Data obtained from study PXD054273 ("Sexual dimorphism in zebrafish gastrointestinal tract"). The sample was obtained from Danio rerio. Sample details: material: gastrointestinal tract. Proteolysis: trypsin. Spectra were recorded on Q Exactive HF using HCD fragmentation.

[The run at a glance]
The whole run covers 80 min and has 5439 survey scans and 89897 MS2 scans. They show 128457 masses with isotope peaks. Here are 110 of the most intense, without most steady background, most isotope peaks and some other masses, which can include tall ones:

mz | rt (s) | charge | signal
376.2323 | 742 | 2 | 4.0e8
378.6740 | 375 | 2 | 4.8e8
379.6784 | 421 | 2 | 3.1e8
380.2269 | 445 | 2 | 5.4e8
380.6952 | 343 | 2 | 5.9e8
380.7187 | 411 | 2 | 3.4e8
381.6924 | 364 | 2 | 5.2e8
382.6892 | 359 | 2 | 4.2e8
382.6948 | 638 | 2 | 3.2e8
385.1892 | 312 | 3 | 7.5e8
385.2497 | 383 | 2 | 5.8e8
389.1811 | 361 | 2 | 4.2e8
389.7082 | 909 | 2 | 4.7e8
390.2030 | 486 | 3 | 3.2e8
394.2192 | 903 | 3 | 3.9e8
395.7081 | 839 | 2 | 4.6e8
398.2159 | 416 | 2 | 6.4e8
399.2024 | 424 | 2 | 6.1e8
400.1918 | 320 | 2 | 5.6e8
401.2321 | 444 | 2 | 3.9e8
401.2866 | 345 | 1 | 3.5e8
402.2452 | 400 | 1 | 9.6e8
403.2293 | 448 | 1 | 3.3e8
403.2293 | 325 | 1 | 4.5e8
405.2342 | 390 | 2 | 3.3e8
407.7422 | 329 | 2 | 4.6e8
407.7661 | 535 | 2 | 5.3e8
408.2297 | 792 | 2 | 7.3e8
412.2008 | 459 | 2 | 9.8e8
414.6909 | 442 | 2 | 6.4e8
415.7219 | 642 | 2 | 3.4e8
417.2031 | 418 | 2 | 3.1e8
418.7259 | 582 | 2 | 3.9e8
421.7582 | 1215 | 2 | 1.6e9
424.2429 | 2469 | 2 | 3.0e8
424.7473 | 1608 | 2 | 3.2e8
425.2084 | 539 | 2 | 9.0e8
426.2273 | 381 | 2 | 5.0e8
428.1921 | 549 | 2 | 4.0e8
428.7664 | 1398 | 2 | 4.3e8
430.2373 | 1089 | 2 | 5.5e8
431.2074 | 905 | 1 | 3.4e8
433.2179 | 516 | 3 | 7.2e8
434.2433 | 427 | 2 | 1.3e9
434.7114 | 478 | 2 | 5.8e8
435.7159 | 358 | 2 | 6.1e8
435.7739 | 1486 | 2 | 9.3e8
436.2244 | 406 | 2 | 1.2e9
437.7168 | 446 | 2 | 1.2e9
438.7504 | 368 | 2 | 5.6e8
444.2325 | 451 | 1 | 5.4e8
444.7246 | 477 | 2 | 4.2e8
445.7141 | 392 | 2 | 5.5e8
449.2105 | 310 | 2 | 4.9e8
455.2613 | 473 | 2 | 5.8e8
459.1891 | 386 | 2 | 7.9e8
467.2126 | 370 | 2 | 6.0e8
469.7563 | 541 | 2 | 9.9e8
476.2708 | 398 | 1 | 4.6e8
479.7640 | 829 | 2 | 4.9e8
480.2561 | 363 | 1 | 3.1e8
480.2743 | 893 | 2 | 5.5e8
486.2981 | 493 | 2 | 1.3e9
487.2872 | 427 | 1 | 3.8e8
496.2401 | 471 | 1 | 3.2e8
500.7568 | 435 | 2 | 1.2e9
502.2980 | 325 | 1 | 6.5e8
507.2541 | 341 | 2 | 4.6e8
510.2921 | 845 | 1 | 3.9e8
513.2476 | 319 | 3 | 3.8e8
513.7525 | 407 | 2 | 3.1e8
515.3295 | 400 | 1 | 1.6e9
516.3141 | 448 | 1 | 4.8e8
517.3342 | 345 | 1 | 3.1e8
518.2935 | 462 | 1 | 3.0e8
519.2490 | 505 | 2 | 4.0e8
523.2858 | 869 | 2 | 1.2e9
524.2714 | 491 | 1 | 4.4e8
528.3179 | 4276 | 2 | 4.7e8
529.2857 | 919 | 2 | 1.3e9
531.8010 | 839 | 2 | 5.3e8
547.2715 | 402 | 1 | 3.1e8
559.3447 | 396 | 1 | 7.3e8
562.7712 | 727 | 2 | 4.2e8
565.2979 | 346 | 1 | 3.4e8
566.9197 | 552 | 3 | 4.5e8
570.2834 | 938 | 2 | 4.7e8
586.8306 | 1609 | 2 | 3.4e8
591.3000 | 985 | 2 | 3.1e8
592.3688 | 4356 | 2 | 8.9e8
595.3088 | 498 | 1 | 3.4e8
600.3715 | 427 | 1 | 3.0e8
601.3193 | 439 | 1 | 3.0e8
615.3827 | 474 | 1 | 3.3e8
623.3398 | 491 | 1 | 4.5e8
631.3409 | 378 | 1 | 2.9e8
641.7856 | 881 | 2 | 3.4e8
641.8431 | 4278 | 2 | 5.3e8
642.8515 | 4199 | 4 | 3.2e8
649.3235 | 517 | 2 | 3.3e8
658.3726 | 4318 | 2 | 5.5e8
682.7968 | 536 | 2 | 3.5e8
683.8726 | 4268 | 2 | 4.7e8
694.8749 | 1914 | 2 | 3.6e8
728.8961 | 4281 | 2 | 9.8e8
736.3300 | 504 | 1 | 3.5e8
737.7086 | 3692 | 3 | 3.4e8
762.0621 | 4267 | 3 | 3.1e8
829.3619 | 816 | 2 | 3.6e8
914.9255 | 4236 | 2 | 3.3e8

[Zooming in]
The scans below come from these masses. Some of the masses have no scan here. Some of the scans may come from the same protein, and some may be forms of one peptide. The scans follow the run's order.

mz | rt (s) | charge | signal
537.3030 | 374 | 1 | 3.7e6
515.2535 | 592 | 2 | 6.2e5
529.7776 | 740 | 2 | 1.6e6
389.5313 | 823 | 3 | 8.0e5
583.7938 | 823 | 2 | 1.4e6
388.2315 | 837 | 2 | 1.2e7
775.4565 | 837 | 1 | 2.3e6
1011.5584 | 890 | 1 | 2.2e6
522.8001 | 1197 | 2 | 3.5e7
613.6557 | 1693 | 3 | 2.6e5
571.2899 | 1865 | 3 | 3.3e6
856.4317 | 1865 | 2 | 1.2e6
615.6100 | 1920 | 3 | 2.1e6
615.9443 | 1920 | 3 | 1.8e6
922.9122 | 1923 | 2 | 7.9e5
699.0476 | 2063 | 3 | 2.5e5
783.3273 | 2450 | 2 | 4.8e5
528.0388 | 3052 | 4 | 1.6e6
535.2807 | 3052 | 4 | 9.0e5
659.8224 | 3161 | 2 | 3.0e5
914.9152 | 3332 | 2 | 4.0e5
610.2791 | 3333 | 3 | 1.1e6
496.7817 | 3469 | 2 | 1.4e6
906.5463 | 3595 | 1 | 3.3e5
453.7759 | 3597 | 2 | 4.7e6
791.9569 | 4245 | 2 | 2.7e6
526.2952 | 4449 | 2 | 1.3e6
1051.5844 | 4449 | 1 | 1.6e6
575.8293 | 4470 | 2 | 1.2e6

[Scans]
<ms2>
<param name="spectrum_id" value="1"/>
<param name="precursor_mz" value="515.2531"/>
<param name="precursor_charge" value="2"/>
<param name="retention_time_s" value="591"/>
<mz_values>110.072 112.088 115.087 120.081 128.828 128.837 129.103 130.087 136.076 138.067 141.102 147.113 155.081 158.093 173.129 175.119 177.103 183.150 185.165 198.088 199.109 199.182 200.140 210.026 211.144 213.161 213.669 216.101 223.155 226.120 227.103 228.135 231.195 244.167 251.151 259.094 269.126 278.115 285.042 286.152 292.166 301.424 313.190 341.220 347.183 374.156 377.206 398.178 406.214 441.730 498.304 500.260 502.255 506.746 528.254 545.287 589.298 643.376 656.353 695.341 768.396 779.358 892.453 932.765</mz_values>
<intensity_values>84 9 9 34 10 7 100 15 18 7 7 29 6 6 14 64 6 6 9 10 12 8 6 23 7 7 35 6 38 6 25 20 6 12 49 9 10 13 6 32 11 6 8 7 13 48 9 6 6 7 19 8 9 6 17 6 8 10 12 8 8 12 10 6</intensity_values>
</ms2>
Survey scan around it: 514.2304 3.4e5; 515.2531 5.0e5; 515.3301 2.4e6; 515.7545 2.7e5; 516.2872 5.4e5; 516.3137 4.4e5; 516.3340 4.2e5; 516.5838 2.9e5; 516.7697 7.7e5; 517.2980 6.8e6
Sequence: HLNYKPEE
Chance of being right: 99%
Protein: Unconventional myosin-Ic (myo1c, A5PF48)
Peak identities: {"374.16": "y3 +PEE", "502.26": "y4 +K", "779.36": "y6 +NY", "892.45": "y7 +L", "251.15": "b2 +HL", "528.25": "b4 +NY", "656.35": "b5 +K", "377.21": "b6++ +P", "441.73": "b7++ +E", "259.09": "y2-H2O", "347.18": "b3-H2O", "223.16": "a2", "500.26": "a4", "506.75": "p-NH3++", "110.07": "immonium H", "136.08": "immonium Y"}

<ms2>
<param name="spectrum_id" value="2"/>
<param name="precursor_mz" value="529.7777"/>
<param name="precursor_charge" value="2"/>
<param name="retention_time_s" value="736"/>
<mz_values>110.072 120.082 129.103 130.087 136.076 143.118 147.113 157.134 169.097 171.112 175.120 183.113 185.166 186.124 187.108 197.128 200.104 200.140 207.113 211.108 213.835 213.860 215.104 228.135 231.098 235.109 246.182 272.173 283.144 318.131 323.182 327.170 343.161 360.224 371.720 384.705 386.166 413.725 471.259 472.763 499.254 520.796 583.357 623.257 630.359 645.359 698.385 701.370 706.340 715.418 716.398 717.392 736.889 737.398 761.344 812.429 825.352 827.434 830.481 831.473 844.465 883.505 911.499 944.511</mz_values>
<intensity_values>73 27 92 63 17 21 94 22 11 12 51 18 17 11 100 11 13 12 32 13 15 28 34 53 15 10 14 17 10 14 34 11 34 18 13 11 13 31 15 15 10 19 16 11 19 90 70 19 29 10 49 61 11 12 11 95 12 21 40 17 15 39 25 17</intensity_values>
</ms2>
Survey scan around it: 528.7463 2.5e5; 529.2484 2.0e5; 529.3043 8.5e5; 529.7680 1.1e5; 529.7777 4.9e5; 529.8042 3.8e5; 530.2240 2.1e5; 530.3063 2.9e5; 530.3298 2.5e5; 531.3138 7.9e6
Sequence: DVQAPSSNIK
Chance of being right: 90%
Protein: NPC intracellular cholesterol transporter 1 isoform X1 (npc1, A0A2R8Q2J0)
Peak identities: {"147.11": "y1 +K", "645.36": "y6", "323.18": "y6++", "716.40": "y7 +A", "844.47": "y8 +Q", "215.10": "b2 +DV", "343.16": "b3 +Q", "129.10": "y1-H2O", "130.09": "y1-NH3", "698.39": "y7-H2O", "827.43": "y8-NH3", "413.73": "y8-H2O++", "187.11": "a2", "386.17": "internal-PSSN", "499.25": "internal-PSSNI"}

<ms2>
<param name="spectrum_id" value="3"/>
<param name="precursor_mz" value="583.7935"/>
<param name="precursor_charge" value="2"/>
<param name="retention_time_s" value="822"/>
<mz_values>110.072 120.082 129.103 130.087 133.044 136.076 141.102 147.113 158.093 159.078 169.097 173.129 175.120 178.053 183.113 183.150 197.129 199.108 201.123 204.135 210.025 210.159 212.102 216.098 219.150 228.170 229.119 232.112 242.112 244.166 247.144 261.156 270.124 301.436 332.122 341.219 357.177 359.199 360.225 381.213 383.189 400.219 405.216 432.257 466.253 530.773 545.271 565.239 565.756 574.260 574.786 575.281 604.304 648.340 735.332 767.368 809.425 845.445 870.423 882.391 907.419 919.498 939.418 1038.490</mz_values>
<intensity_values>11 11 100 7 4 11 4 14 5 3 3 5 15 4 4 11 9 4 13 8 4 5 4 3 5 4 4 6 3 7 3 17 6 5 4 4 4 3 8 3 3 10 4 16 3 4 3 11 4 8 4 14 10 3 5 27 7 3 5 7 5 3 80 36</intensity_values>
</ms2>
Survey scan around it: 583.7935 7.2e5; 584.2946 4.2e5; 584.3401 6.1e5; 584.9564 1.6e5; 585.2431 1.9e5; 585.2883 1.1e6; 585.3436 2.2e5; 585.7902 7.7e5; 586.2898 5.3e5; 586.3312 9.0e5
Sequence: KVGDYGDISGR
Chance of being right: 99%
Protein: Cathepsin Z (LOC100333521, A0A8M1RDC6)
Peak identities: {"175.12": "y1 +R", "432.26": "y4 +ISG", "604.30": "y6 +GD", "767.37": "y7 +Y", "882.39": "y8 +D", "939.42": "y9 +G", "1038.49": "y10 +V", "228.17": "b2 +KV", "400.22": "b4 +GD", "735.33": "b7 +YGD", "158.09": "y1-NH3", "210.16": "b2-H2O", "383.19": "b4-NH3", "545.27": "b5-H2O", "574.79": "p-H2O++", "575.28": "p-NH3++", "173.13": "internal-IS-CO", "183.11": "internal-IS-H2O", "201.12": "internal-IS", "229.12": "internal-DI", "136.08": "immonium Y"}

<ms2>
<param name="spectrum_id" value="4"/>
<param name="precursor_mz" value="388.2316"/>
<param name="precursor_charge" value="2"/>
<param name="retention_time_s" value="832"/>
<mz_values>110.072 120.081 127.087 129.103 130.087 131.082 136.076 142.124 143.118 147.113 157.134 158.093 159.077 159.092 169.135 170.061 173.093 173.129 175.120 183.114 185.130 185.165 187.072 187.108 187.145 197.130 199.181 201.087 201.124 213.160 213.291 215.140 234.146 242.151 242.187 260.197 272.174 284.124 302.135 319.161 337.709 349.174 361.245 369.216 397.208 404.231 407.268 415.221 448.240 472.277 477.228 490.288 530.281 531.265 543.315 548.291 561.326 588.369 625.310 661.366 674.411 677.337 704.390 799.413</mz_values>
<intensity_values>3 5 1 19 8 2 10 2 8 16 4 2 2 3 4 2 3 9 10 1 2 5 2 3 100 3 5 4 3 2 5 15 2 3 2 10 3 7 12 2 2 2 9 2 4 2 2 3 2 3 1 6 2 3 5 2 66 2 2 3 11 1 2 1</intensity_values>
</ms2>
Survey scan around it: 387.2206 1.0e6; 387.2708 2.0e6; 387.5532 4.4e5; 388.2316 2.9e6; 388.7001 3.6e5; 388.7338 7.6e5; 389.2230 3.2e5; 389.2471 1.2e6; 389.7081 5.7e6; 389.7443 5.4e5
Sequence: TLLVDSK
Chance of being right: 85%
Lower-ranked matches: TLDSVLK (10%)
More than one sequence is compatible with the scan.
Protein: NPC intracellular cholesterol transporter 1 isoform X1 (npc1, A0A2R8Q2J0)
Peak identities, taking the likeliest candidate: {"147.11": "y1 +K", "234.15": "y2 +S", "349.17": "y3 +D", "448.24": "y4 +V", "561.33": "y5 +L", "674.41": "y6 +L", "337.71": "y6++", "215.14": "b2 +TL", "129.10": "y1-H2O", "130.09": "y1-NH3", "543.32": "y5-H2O", "197.13": "b2-H2O", "187.15": "a2", "185.17": "internal-LV-CO", "213.16": "internal-LV", "284.12": "internal-VDS-H2O", "302.14": "internal-VDS", "415.22": "internal-LVDS"}

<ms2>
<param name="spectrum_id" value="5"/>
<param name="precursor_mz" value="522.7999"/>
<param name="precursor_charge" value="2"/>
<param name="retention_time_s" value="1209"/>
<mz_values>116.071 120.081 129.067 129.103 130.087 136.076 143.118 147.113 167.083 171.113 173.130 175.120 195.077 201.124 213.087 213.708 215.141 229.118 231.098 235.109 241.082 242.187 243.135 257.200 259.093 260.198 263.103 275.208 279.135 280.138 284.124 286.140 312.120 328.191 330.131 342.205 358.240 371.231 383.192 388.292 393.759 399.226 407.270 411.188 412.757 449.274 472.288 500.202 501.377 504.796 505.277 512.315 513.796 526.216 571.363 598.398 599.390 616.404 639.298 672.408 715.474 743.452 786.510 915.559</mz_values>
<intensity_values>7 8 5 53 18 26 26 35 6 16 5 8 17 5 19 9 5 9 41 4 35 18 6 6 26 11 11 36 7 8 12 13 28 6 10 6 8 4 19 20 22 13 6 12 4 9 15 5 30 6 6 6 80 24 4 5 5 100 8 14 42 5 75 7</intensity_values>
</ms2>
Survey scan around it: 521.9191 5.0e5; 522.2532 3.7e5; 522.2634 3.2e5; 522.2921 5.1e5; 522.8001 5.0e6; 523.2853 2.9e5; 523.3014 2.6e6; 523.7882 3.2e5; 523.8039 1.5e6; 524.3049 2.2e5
Sequence: EEAVDLLKK
Chance of being right: 99%
Protein: Proteasome subunit beta (psmb2, Q6DHI9)
Peak identities: {"147.11": "y1 +K", "275.21": "y2 +K", "388.29": "y3 +L", "501.38": "y4 +L", "616.40": "y5 +D", "715.47": "y6 +V", "358.24": "y6++", "786.51": "y7 +A", "393.76": "y7++", "915.56": "y8 +E", "259.09": "b2 +EE", "330.13": "b3 +A", "129.10": "y1-H2O", "130.09": "y1-NH3", "257.20": "y2-H2O", "598.40": "y5-H2O", "449.27": "y8-H2O++", "241.08": "b2-H2O", "312.12": "b3-H2O", "411.19": "b4-H2O", "526.22": "b5-H2O", "639.30": "b6-H2O", "231.10": "a2", "513.80": "p-H2O++", "143.12": "internal-AV-CO", "171.11": "internal-AV", "201.12": "internal-DL-CO", "229.12": "internal-DL", "242.19": "internal-LK", "286.14": "internal-AVD", "342.21": "internal-DLL", "399.23": "internal-AVDL"}

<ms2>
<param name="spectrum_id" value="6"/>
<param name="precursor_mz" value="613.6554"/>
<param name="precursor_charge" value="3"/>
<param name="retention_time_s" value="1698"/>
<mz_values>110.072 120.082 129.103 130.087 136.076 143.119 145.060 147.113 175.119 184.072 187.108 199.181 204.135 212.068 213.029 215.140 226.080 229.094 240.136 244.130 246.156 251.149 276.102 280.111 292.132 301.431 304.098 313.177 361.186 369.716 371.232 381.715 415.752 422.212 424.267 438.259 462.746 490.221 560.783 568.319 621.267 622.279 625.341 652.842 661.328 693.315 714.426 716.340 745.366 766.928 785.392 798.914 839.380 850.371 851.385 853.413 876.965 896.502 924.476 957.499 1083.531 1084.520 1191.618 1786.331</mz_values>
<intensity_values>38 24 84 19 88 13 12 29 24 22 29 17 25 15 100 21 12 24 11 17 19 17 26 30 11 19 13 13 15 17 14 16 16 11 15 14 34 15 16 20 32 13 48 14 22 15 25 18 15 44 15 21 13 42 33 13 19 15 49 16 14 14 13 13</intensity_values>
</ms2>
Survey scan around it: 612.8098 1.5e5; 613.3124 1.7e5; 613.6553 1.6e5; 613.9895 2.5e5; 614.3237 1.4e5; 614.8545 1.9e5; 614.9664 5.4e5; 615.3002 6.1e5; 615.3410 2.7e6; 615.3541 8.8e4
Sequence: SGVYQHLTGSALGGH[+57.0215]AVK
Chance of being right: 35%
Protein: Cathepsin B (ctsbb, A4FUN3), if the peptide is right
Peak identities: {"147.11": "y1 +K", "568.32": "y5", "625.34": "y6 +G", "313.18": "y6++", "369.72": "y7++ +L", "896.50": "y9 +SA", "145.06": "b2 +SG", "244.13": "b3 +V", "785.39": "b7", "129.10": "y1-H2O", "130.09": "y1-NH3", "1083.53": "b11-H2O", "422.21": "internal-LGGH[+57.0215]", "110.07": "immonium H", "136.08": "immonium Y"}

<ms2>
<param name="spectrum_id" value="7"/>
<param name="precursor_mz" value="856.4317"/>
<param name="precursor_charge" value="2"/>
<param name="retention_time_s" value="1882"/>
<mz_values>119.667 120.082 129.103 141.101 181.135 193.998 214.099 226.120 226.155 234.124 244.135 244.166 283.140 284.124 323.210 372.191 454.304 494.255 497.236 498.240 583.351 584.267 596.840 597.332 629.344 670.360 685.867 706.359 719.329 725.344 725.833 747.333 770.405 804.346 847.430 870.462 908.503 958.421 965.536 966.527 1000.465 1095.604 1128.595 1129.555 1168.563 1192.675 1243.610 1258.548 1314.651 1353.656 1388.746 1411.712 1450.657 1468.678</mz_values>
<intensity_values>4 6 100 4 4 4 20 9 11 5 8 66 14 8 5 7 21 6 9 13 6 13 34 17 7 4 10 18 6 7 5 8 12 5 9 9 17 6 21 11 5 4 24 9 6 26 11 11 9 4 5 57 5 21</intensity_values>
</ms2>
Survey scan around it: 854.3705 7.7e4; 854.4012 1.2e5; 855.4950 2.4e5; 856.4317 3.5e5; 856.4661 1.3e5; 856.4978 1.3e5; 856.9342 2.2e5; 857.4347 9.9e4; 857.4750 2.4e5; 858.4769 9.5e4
Sequence: GDKPADYGPVEEPLPK
Chance of being right: 99%
Protein: Membrane-associated progesterone receptor component 1 (pgrmc1, Q5U3G0)
Peak identities: {"244.17": "y2 +PK", "454.30": "y4 +PL", "583.35": "y5 +E", "908.50": "y8 +PVE", "965.54": "y9 +G", "1128.60": "y10 +Y", "1243.61": "y11 +D", "1314.65": "y12 +A", "1411.71": "y13 +P", "706.36": "y13++", "770.41": "y14++ +K", "584.27": "b6", "747.33": "b7 +Y", "804.35": "b8 +G", "1000.47": "b10 +PV", "1258.55": "b12 +EE", "1468.68": "b14 +PL", "129.10": "y1-H2O", "226.16": "y2-H2O", "283.14": "b3-H2O", "284.12": "b3-NH3", "1450.66": "b14-H2O", "725.83": "b14-H2O++", "847.43": "p-H2O++"}

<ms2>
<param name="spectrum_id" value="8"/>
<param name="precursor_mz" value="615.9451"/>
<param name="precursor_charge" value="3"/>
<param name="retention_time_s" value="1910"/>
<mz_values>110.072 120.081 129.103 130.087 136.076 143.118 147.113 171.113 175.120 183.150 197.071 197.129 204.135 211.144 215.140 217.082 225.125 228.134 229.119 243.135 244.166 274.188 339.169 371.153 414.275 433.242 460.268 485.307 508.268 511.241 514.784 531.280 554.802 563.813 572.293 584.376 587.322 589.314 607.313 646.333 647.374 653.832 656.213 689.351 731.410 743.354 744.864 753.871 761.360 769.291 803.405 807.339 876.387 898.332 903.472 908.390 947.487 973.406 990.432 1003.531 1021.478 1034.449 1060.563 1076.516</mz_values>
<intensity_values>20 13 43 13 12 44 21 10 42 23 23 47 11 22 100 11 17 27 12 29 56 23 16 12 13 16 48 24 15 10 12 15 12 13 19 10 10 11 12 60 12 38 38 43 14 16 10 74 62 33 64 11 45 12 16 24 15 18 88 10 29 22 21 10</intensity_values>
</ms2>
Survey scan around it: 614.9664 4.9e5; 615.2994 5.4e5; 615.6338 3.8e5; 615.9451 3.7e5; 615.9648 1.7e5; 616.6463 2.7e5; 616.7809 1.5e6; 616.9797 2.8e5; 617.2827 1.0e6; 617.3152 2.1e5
Sequence: GHDEC[+57.0215]GIESEM[+15.9949]VAGLPK as its M+1 isotope
Chance of being right: 99%
Protein: Cathepsin B (ctsbb, A4FUN3)
Peak identities: {"147.11": "y1 +K", "244.17": "y2 +P", "414.28": "y4 +GL", "485.31": "y5 +A", "584.38": "y6 +V", "731.41": "y7 +M[+15.9949]", "947.49": "y9 +SE", "1076.52": "y10 +E", "656.21": "b6", "769.29": "b7 +I", "898.33": "b8 +E", "129.10": "y1-H2O", "130.09": "y1-NH3", "110.07": "immonium H"}

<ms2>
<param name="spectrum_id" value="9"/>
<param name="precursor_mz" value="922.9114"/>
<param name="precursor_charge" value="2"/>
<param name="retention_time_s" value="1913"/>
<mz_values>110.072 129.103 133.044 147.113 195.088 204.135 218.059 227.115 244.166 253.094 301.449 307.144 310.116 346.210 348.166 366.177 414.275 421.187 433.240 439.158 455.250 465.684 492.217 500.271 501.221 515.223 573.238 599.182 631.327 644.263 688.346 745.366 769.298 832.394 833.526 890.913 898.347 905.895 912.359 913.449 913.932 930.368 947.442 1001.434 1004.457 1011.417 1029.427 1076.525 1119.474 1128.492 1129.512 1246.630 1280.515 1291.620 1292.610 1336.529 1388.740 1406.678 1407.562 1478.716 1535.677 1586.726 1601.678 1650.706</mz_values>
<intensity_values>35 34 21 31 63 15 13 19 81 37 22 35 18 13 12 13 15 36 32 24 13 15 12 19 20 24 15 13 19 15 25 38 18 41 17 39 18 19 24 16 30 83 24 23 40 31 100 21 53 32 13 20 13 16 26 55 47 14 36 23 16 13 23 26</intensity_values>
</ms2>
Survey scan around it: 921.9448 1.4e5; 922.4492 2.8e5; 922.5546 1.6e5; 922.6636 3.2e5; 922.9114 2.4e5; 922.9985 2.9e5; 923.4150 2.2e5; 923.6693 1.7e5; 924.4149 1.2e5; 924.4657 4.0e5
Sequence: GHDEC[+57.0215]GIESEM[+15.9949]VAGLPK
Chance of being right: 99%
Protein: Cathepsin B (ctsbb, A4FUN3)
Peak identities: {"147.11": "y1 +K", "244.17": "y2 +P", "414.28": "y4 +GL", "1076.53": "y10", "1246.63": "y12 +GI", "1406.68": "y13 +C[+57.0215]", "1650.71": "y15 +DE", "195.09": "b2 +GH", "310.12": "b3 +D", "439.16": "b4 +E", "599.18": "b5 +C[+57.0215]", "769.30": "b7 +GI", "898.35": "b8 +E", "1601.68": "b15", "129.10": "y1-H2O", "890.91": "p-CH4SO++", "110.07": "immonium H", "133.04": "immonium C(cam)"}
Further peaks fit a co-eluting peptide: HDLSVNEEGSQTISAQK (2+), giving b2 253.09, y3 346.21, b3 366.18, y4 433.24, y12 1291.62

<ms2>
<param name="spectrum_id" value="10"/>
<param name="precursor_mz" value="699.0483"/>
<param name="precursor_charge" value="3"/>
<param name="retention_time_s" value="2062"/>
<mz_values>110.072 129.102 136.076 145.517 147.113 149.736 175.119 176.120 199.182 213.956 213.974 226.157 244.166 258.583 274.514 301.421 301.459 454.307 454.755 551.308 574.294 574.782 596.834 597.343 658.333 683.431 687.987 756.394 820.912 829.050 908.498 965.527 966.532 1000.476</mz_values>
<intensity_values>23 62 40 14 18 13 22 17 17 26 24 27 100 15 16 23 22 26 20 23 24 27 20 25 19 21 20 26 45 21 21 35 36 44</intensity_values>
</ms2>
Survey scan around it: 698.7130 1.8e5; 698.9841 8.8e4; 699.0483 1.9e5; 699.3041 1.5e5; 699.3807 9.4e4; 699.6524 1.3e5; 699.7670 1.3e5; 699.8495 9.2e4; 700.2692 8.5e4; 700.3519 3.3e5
Sequence: IIRGDKPADYGPVEEPLPK as its M+1 isotope
Chance of being right: 90%
Protein: Membrane-associated progesterone receptor component 1 (pgrmc1, Q5U3G0)
Peak identities: {"147.11": "y1 +K", "244.17": "y2 +P", "454.31": "y4 +PL", "908.50": "y8", "454.76": "y8++", "965.53": "y9 +G", "683.43": "b6", "966.53": "b9 +PAD", "756.39": "b14++", "820.91": "b15++ +E", "129.10": "y1-H2O", "199.18": "a2", "136.08": "immonium Y"}

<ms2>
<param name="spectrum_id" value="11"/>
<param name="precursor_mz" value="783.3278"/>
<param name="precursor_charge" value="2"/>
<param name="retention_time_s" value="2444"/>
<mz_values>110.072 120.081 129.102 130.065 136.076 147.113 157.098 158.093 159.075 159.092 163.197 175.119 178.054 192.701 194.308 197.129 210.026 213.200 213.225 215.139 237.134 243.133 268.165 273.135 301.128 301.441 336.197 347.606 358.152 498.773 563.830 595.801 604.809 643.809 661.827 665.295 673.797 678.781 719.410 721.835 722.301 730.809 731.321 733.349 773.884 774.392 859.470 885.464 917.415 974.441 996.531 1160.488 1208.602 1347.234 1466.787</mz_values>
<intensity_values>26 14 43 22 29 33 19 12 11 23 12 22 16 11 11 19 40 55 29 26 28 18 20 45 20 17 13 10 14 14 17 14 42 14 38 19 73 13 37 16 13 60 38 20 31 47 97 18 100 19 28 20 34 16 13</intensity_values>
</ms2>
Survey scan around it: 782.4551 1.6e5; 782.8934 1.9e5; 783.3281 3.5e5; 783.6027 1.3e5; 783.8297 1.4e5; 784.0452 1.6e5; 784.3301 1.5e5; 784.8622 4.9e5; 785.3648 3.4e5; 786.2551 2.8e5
Sequence: none found

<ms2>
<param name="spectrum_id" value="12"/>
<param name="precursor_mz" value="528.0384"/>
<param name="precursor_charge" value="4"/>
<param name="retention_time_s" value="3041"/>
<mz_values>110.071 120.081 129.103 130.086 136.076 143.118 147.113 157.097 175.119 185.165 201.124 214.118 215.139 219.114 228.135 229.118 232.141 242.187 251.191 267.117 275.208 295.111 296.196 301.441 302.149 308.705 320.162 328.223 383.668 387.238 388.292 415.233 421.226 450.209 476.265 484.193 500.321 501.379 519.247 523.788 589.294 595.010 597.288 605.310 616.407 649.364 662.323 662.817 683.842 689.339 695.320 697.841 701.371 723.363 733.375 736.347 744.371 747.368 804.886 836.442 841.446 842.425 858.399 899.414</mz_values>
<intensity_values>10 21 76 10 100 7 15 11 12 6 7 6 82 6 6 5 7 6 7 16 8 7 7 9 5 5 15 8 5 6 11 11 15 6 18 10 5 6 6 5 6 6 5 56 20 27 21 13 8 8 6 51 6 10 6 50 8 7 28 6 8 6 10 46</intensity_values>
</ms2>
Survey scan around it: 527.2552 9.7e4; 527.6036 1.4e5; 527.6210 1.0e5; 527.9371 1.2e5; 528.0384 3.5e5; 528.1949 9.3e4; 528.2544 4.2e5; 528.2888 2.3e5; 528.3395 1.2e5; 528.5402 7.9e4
Compared with scan 5, the neutral mass is about 1064.54 Da heavier. Shared peaks include scan 5's y1, y2, y3, y4 and y5.
Sequence: YYRPDLTREEAVDLLKK
Chance of being right: 99%
Protein: Proteasome subunit beta (psmb2, Q6DHI9)
Peak identities: {"147.11": "y1 +K", "275.21": "y2 +K", "388.29": "y3 +L", "501.38": "y4 +L", "251.19": "y4++", "616.41": "y5 +D", "308.71": "y5++", "595.01": "y15+++", "649.36": "y16+++ +Y", "695.32": "b5", "662.32": "b10++", "697.84": "b11++ +A", "747.37": "b12++ +V", "804.89": "b13++ +D", "129.10": "y1-H2O", "130.09": "y1-NH3", "589.29": "b9-NH3++", "523.79": "p-NH3++++", "136.08": "immonium Y"}

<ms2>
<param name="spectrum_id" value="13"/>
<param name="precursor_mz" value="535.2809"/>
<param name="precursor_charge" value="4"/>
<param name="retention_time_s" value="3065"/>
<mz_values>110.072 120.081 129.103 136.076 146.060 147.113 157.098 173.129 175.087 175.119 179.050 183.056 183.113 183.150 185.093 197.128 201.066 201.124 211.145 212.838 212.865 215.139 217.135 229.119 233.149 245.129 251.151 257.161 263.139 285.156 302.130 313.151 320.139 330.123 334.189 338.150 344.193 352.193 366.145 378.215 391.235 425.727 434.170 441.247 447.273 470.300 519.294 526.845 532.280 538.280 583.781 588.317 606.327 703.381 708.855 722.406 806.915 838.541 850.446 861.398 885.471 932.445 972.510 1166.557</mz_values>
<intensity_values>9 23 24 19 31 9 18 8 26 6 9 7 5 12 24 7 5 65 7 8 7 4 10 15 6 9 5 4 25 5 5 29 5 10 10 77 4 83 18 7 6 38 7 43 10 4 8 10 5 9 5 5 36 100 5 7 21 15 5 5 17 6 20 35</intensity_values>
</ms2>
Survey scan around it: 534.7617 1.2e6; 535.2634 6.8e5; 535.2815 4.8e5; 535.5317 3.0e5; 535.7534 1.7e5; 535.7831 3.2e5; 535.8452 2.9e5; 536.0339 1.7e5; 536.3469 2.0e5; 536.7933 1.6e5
Sequence: DLSPLPVHIPHATDDQVQR
Chance of being right: 90%
Protein: 2-hydroxyacyl-CoA lyase 2 (ilvbl, Q6NV04)
Peak identities: {"175.12": "y1 +R", "932.45": "y8", "1166.56": "y10 +PH", "583.78": "y10++", "708.86": "y12++ +HI", "806.92": "y14++ +PV", "538.28": "y14+++", "229.12": "b2 +DL", "722.41": "b7", "201.12": "a2", "110.07": "immonium H"}

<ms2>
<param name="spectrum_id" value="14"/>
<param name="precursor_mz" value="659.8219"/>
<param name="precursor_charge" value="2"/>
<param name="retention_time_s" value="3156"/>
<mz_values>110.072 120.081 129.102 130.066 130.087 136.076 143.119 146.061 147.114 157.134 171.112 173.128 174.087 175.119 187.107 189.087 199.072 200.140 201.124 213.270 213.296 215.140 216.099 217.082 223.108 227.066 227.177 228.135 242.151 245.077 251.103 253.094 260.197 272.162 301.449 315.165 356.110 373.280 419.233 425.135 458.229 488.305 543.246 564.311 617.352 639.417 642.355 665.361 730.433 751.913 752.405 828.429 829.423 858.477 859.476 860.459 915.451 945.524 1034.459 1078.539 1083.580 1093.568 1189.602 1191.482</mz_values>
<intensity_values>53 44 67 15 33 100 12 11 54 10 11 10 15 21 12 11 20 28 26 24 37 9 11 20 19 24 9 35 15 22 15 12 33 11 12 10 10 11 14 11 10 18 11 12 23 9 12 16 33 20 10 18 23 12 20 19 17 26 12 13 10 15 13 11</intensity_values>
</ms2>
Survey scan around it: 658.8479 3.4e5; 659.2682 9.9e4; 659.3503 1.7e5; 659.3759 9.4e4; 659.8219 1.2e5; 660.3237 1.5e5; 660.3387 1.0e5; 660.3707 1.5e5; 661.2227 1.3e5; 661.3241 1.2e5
Sequence: EDESQLEDIIK
Chance of being right: 99%
Protein: 2-hydroxyacyl-CoA lyase 2 (ilvbl, Q6NV04)
Peak identities: {"147.11": "y1 +K", "260.20": "y2 +I", "373.28": "y3 +I", "488.31": "y4 +D", "617.35": "y5 +E", "730.43": "y6 +L", "858.48": "y7 +Q", "945.52": "y8 +S", "1189.60": "y10 +DE", "245.08": "b2 +ED", "129.10": "y1-H2O", "130.09": "y1-NH3", "227.07": "b2-H2O", "356.11": "b3-H2O", "217.08": "a2"}

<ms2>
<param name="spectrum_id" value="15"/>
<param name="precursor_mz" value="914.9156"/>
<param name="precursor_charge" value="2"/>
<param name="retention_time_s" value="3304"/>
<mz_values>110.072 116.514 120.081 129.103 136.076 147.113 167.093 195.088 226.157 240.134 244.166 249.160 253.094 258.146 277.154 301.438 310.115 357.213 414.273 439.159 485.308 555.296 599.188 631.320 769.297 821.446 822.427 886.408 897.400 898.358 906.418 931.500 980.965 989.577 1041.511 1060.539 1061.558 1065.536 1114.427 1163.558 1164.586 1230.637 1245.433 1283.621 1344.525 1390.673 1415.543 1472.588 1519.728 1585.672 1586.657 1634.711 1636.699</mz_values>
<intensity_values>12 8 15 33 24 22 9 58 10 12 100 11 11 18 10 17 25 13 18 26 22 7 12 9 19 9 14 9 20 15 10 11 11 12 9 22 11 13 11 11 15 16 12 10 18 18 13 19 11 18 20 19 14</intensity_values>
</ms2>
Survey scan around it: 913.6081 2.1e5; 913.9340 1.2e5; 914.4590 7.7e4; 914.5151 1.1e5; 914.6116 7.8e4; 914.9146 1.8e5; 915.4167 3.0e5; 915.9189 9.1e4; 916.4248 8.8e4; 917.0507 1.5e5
Compared with scan 9, this peptide measures about 15.99 Da lighter. Recurring here: that scan's b2, b3, b4, b5, b7, y1, y2 and y4. Moved by the same mass: scan 9's b15 to 1585.67, y10 to 1060.54, y12 to 1230.64, y13 to 1390.67.
Sequence: GHDEC[+57.0215]GIESEMVAGLPK
Chance of being right: 99%
Protein: Cathepsin B (ctsbb, A4FUN3)
Peak identities: {"147.11": "y1 +K", "244.17": "y2 +P", "414.27": "y4 +GL", "485.31": "y5 +A", "931.50": "y9", "1060.54": "y10 +E", "1230.64": "y12 +GI", "1390.67": "y13 +C[+57.0215]", "1519.73": "y14 +E", "886.41": "y16++ +HD", "195.09": "b2 +GH", "310.12": "b3 +D", "439.16": "b4 +E", "599.19": "b5 +C[+57.0215]", "769.30": "b7 +GI", "1114.43": "b10 +ESE", "1245.43": "b11 +M", "1344.53": "b12 +V", "1415.54": "b13 +A", "1472.59": "b14 +G", "1585.67": "b15 +L", "129.10": "y1-H2O", "226.16": "y2-H2O", "167.09": "a2", "906.42": "p-NH3++", "253.09": "internal-HD", "110.07": "immonium H"}

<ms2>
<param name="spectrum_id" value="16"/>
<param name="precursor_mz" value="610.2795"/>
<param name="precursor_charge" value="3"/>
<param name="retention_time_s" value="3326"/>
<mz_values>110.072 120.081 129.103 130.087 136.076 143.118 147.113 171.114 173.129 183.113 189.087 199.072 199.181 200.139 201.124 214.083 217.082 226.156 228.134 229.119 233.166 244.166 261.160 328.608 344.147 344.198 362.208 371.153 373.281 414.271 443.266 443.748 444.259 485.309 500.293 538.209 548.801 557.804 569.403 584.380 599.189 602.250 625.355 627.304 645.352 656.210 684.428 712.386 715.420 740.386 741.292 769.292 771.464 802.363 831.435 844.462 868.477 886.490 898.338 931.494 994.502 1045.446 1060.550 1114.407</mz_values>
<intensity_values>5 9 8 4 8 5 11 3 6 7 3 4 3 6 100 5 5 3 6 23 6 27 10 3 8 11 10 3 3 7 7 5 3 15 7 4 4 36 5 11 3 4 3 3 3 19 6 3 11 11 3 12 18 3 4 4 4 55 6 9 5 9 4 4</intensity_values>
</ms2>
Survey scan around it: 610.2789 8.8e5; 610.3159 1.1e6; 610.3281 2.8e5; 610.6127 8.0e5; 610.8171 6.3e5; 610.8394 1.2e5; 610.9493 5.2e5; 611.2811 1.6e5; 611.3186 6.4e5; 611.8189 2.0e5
The same neutral mass as scan 15, at another charge and at about the same time. The peaks in common include that scan's b5, b7, b10, y1, y2, y4, y5 and y9.
Sequence: GHDEC[+57.0215]GIESEMVAGLPK
Chance of being right: 99%
Protein: Cathepsin B (ctsbb, A4FUN3)
Peak identities: {"147.11": "y1 +K", "244.17": "y2 +P", "414.27": "y4 +GL", "485.31": "y5 +A", "584.38": "y6 +V", "715.42": "y7 +M", "844.46": "y8 +E", "931.49": "y9 +S", "599.19": "b5", "656.21": "b6 +G", "328.61": "b6++", "769.29": "b7 +I", "898.34": "b8 +E", "1114.41": "b10 +SE", "129.10": "y1-H2O", "130.09": "y1-NH3", "226.16": "y2-H2O", "228.13": "internal-VAG", "110.07": "immonium H"}

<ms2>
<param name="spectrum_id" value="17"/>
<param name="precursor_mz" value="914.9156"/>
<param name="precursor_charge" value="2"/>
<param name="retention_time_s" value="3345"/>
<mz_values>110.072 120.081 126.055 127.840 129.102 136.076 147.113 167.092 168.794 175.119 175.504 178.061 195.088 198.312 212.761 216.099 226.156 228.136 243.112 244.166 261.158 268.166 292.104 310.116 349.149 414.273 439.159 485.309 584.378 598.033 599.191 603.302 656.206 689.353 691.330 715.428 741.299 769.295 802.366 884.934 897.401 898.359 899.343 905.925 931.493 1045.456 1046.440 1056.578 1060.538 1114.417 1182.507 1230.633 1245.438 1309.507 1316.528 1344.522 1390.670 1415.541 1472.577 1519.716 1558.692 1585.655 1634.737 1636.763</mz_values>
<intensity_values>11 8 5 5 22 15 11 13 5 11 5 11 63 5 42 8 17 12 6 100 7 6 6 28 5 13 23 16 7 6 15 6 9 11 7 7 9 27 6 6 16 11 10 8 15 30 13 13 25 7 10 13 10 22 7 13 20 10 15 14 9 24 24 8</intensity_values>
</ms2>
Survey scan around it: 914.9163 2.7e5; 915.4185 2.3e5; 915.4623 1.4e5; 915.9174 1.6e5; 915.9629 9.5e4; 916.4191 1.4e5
The same precursor as scan 15. Recurring here: that scan's y2, y4, y5, y9, y10, y12, y13 and y14.
Sequence: GHDEC[+57.0215]GIESEMVAGLPK
Chance of being right: 99%
Protein: Cathepsin B (ctsbb, A4FUN3)
Peak identities: {"147.11": "y1 +K", "244.17": "y2 +P", "414.27": "y4 +GL", "485.31": "y5 +A", "584.38": "y6 +V", "715.43": "y7 +M", "931.49": "y9 +SE", "1060.54": "y10 +E", "1230.63": "y12 +GI", "1390.67": "y13 +C[+57.0215]", "1519.72": "y14 +E", "1634.74": "y15 +D", "195.09": "b2 +GH", "310.12": "b3 +D", "439.16": "b4 +E", "599.19": "b5 +C[+57.0215]", "656.21": "b6 +G", "769.30": "b7 +I", "1114.42": "b10 +ESE", "1245.44": "b11 +M", "1344.52": "b12 +V", "1415.54": "b13 +A", "1472.58": "b14 +G", "1585.66": "b15 +L", "129.10": "y1-H2O", "226.16": "y2-H2O", "292.10": "b3-H2O", "167.09": "a2", "741.30": "a7", "1316.53": "a12", "228.14": "internal-VAG", "268.17": "internal-GLP", "110.07": "immonium H"}

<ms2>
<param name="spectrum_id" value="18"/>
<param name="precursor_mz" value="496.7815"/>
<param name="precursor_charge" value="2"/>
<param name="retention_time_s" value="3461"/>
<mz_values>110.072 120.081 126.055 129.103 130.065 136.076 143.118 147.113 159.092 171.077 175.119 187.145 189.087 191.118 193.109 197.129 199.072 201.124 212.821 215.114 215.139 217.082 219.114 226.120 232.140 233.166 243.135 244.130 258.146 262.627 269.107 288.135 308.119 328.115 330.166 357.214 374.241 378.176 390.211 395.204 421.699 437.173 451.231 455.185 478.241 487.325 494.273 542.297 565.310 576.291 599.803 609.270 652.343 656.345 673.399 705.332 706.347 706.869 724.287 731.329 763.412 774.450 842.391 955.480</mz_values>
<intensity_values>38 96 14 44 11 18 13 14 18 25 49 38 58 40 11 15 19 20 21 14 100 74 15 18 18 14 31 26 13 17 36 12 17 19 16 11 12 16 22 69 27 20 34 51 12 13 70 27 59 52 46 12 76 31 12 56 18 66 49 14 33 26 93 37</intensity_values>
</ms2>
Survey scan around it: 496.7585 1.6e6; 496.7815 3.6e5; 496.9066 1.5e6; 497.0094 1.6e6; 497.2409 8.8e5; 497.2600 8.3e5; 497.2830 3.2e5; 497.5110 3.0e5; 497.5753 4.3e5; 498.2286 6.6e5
Sequence: AFTWLVQK
Chance of being right: 90%
Protein: Unconventional myosin-Ic (myo1c, A5PF48)
Peak identities: {"147.11": "y1 +K", "374.24": "y3 +VQ", "487.33": "y4 +L", "673.40": "y5 +W", "774.45": "y6 +T", "219.11": "b2 +AF", "129.10": "y1-H2O", "258.15": "y2-NH3", "357.21": "y3-NH3", "191.12": "a2", "120.08": "immonium F", "159.09": "immonium W"}
Further peaks fit a co-eluting peptide: HMWPGDLSAVYGR (3+), giving y1 175.12, y2 232.14, b2 269.11, y3 395.20, b3 455.19, y4 494.27, y5 565.31, y6 652.34, b6 724.29

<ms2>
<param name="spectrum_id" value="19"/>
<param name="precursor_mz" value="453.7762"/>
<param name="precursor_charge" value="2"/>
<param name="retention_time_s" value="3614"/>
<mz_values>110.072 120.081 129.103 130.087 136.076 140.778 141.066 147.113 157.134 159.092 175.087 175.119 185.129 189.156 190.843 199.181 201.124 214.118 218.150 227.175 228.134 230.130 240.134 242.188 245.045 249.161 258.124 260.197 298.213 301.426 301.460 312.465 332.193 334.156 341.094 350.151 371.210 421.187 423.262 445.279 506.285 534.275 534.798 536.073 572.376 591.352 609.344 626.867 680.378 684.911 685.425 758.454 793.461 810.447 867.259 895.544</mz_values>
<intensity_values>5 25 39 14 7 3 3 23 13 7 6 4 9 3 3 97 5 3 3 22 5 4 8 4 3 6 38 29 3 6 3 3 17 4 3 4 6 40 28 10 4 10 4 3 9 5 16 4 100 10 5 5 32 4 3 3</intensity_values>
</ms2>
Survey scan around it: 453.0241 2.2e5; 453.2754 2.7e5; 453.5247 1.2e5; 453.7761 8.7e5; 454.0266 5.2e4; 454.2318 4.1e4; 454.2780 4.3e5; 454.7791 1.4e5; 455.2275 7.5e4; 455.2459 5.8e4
Sequence: IIAWYLK
Chance of being right: 99%
Protein: 2-hydroxyacyl-CoA lyase 2 (ilvbl, Q6NV04)
Peak identities: {"147.11": "y1 +K", "260.20": "y2 +L", "423.26": "y3 +Y", "609.34": "y4 +W", "680.38": "y5 +A", "793.46": "y6 +I", "227.18": "b2 +II", "298.21": "b3 +A", "129.10": "y1-H2O", "130.09": "y1-NH3", "242.19": "y2-H2O", "199.18": "a2", "157.13": "internal-IA-CO", "185.13": "internal-IA", "230.13": "internal-AW-CO", "258.12": "internal-AW", "350.15": "internal-WY", "371.21": "internal-IAW", "421.19": "internal-AWY", "534.28": "internal-IAWY", "136.08": "immonium Y", "159.09": "immonium W"}

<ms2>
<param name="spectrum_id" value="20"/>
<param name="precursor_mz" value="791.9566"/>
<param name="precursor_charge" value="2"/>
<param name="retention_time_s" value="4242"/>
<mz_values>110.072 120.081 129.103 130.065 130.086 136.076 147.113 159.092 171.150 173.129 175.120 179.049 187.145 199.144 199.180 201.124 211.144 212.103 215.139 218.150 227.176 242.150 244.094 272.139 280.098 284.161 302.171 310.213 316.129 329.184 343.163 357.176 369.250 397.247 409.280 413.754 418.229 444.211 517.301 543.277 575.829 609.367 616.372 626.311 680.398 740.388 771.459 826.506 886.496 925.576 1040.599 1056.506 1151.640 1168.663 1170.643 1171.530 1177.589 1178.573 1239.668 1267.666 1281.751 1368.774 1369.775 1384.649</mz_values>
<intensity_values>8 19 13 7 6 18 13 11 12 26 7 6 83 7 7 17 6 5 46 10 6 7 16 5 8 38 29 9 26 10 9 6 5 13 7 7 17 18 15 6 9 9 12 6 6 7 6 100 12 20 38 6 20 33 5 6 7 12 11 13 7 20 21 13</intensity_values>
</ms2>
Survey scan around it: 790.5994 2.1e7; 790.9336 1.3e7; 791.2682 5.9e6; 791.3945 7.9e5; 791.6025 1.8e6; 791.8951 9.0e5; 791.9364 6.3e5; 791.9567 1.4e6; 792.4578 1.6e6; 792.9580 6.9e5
Sequence: TISIQDVPIVVAEAK
Chance of being right: 99%
Protein: Integrin alpha-6 isoform X1 (itga6l, A0A8M9QPM6)
Peak identities: {"147.11": "y1 +K", "218.15": "y2 +A", "418.23": "y4 +AE", "517.30": "y5 +V", "616.37": "y6 +V", "826.51": "y8 +PI", "413.75": "y8++", "925.58": "y9 +V", "1040.60": "y10 +D", "1168.66": "y11 +Q", "1281.75": "y12 +I", "1368.77": "y13 +S", "215.14": "b2 +TI", "302.17": "b3 +S", "129.10": "y1-H2O", "130.09": "y1-NH3", "201.12": "y2-NH3", "329.18": "y3-H2O", "1151.64": "y11-NH3", "575.83": "y11-H2O++", "284.16": "b3-H2O", "397.25": "b4-H2O", "740.39": "b7-NH3", "187.15": "a2", "171.15": "internal-VV-CO", "199.14": "internal-VV", "211.14": "internal-PI", "242.15": "internal-IQ", "244.09": "internal-QD", "310.21": "internal-VPI", "343.16": "internal-QDV", "357.18": "internal-IQD", "409.28": "internal-VPIV", "444.21": "internal-SIQD", "609.37": "internal-PIVVAE", "1369.78": "y13 13C"}

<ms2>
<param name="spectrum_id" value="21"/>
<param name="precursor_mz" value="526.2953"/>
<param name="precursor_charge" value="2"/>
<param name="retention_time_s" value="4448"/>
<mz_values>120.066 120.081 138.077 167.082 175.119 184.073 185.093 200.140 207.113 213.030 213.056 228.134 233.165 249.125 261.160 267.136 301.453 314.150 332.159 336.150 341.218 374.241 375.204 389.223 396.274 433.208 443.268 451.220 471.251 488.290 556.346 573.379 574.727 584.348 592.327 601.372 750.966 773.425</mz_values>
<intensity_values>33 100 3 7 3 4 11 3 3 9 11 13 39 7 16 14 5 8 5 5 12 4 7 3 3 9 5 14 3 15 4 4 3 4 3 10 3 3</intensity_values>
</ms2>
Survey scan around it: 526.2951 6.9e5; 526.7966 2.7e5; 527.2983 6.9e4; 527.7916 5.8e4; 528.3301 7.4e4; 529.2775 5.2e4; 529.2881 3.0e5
Sequence: FILNLPSFT
Chance of being right: 99%
Protein: Proteasome subunit beta (psmb2, Q6DHI9)
Peak identities: {"120.07": "y1 +T", "267.14": "y2 +F", "451.22": "y4 +PS", "261.16": "b2 +FI", "374.24": "b3 +L", "488.29": "b4 +N", "601.37": "b5 +L", "249.13": "y2-H2O", "433.21": "y4-H2O", "773.43": "y7-H2O", "584.35": "b5-NH3", "233.17": "a2", "573.38": "a5", "167.08": "internal-PS-H2O", "185.09": "internal-PS", "200.14": "internal-LN-CO", "228.13": "internal-LN", "314.15": "internal-PSF-H2O", "332.16": "internal-PSF", "341.22": "internal-ILN", "120.08": "immonium F"}

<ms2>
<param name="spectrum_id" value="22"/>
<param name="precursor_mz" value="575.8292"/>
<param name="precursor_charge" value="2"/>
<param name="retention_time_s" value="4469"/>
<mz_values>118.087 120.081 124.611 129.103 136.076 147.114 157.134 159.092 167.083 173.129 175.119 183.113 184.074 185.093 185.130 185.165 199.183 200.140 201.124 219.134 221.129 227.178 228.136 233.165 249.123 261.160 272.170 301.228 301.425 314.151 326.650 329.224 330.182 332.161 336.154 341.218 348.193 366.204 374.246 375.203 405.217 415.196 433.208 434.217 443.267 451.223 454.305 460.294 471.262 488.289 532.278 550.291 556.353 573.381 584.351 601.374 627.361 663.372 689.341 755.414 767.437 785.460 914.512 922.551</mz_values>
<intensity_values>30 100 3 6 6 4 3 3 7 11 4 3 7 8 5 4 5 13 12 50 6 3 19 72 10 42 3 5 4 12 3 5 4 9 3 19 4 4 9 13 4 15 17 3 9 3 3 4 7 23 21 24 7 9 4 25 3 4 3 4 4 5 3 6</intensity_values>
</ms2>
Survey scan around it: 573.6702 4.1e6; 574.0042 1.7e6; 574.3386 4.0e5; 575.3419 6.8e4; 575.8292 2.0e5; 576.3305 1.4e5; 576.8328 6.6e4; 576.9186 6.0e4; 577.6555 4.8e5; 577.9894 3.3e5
Against scan 21, this peptide measures about 99.07 Da heavier. Shared peaks include scan 21's b2, b3, b4 and b5. Moved by the same mass: that scan's y1 to 219.13 (y2 here), y2 to 366.20 (y3 here), y4 to 550.29 (y5 here).
Sequence: FILNLPSFTV
Chance of being right: 99%
Protein: Proteasome subunit beta (psmb2, Q6DHI9)
Peak identities: {"118.09": "y1 +V", "219.13": "y2 +T", "366.20": "y3 +F", "550.29": "y5 +PS", "663.37": "y6 +L", "261.16": "b2 +FI", "374.25": "b3 +L", "488.29": "b4 +N", "601.37": "b5 +L", "785.46": "b7 +PS", "201.12": "y2-H2O", "348.19": "y3-H2O", "532.28": "y5-H2O", "471.26": "b4-NH3", "584.35": "b5-NH3", "914.51": "b8-H2O", "233.17": "a2", "460.29": "a4", "573.38": "a5", "167.08": "internal-PS-H2O", "185.09": "internal-PS", "199.18": "internal-IL-CO", "200.14": "internal-LN-CO", "221.13": "internal-FT-CO", "227.18": "internal-IL", "228.14": "internal-LN", "249.12": "internal-FT", "314.15": "internal-PSF-H2O", "332.16": "internal-PSF", "341.22": "internal-ILN", "433.21": "internal-PSFT", "454.31": "internal-ILNL", "120.08": "immonium F"}

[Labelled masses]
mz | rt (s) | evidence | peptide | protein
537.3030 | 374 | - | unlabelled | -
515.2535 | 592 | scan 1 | HLNYKPEE | myo1c
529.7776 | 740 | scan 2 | DVQAPSSNIK | npc1
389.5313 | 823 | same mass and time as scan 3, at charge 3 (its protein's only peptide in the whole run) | KVGDYGDISGR | Cathepsin Z (A0A8M1RDC6) (rests on one peptide)
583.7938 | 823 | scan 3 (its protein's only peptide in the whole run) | KVGDYGDISGR | Cathepsin Z (A0A8M1RDC6) (rests on one peptide)
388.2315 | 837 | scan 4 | TLLVDSK | npc1
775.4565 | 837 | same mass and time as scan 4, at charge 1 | TLLVDSK | npc1
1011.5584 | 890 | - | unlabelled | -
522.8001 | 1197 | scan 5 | EEAVDLLKK | psmb2
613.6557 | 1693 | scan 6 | SGVYQHLTGSALGGH[+57.0215]AVK (only a guess) | ctsbb, if the peptide is right
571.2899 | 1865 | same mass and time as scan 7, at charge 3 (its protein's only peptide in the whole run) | GDKPADYGPVEEPLPK | pgrmc1 (rests on one peptide)
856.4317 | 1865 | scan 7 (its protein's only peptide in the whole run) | GDKPADYGPVEEPLPK | pgrmc1 (rests on one peptide)
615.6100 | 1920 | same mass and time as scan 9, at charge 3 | GHDEC[+57.0215]GIESEM[+15.9949]VAGLPK | ctsbb
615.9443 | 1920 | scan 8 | GHDEC[+57.0215]GIESEM[+15.9949]VAGLPK as its M+1 isotope | ctsbb
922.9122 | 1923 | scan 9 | GHDEC[+57.0215]GIESEM[+15.9949]VAGLPK | ctsbb
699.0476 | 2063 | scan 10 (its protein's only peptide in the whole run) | IIRGDKPADYGPVEEPLPK as its M+1 isotope | pgrmc1 (rests on one peptide)
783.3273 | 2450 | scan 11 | unlabelled | -
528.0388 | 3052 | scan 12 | YYRPDLTREEAVDLLKK | psmb2
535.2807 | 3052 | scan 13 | DLSPLPVHIPHATDDQVQR | ilvbl
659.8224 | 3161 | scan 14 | EDESQLEDIIK | ilvbl
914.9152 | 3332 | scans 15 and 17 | GHDEC[+57.0215]GIESEMVAGLPK | ctsbb
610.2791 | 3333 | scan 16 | GHDEC[+57.0215]GIESEMVAGLPK | ctsbb
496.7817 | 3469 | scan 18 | AFTWLVQK | myo1c
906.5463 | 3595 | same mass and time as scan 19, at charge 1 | IIAWYLK | ilvbl
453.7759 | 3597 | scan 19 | IIAWYLK | ilvbl
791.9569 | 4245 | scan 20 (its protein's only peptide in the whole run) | TISIQDVPIVVAEAK | itga6l (rests on one peptide)
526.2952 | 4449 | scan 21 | FILNLPSFT | psmb2
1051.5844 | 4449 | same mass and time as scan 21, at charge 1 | FILNLPSFT | psmb2
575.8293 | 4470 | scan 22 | FILNLPSFTV | psmb2

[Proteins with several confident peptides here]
- Scans 1 and 18: 2 peptides of Unconventional myosin-Ic (myo1c, A5PF48). These scans cover residues 355-362 and 664-671 of its 1026 residues.
- Scans 2 and 4: 2 peptides of NPC intracellular cholesterol transporter 1 isoform X1 (npc1, A0A2R8Q2J0). These scans cover residues 161-170 and 649-655 of its 1277 residues.
- Scans 5, 12, 21 and 22: 4 peptides of Proteasome subunit beta (psmb2, Q6DHI9). These scans cover residues 146-162 and 171-180 of its 199 residues.
- Scans 7 and 10: 2 peptides of Membrane-associated progesterone receptor component 1 (pgrmc1, Q5U3G0). These scans cover residues 36-54 of its 179 residues.
- Scans 13, 14 and 19: 3 peptides of 2-hydroxyacyl-CoA lyase 2 (ilvbl, Q6NV04). These scans cover residues 225-231, 246-264 and 581-591 of its 621 residues.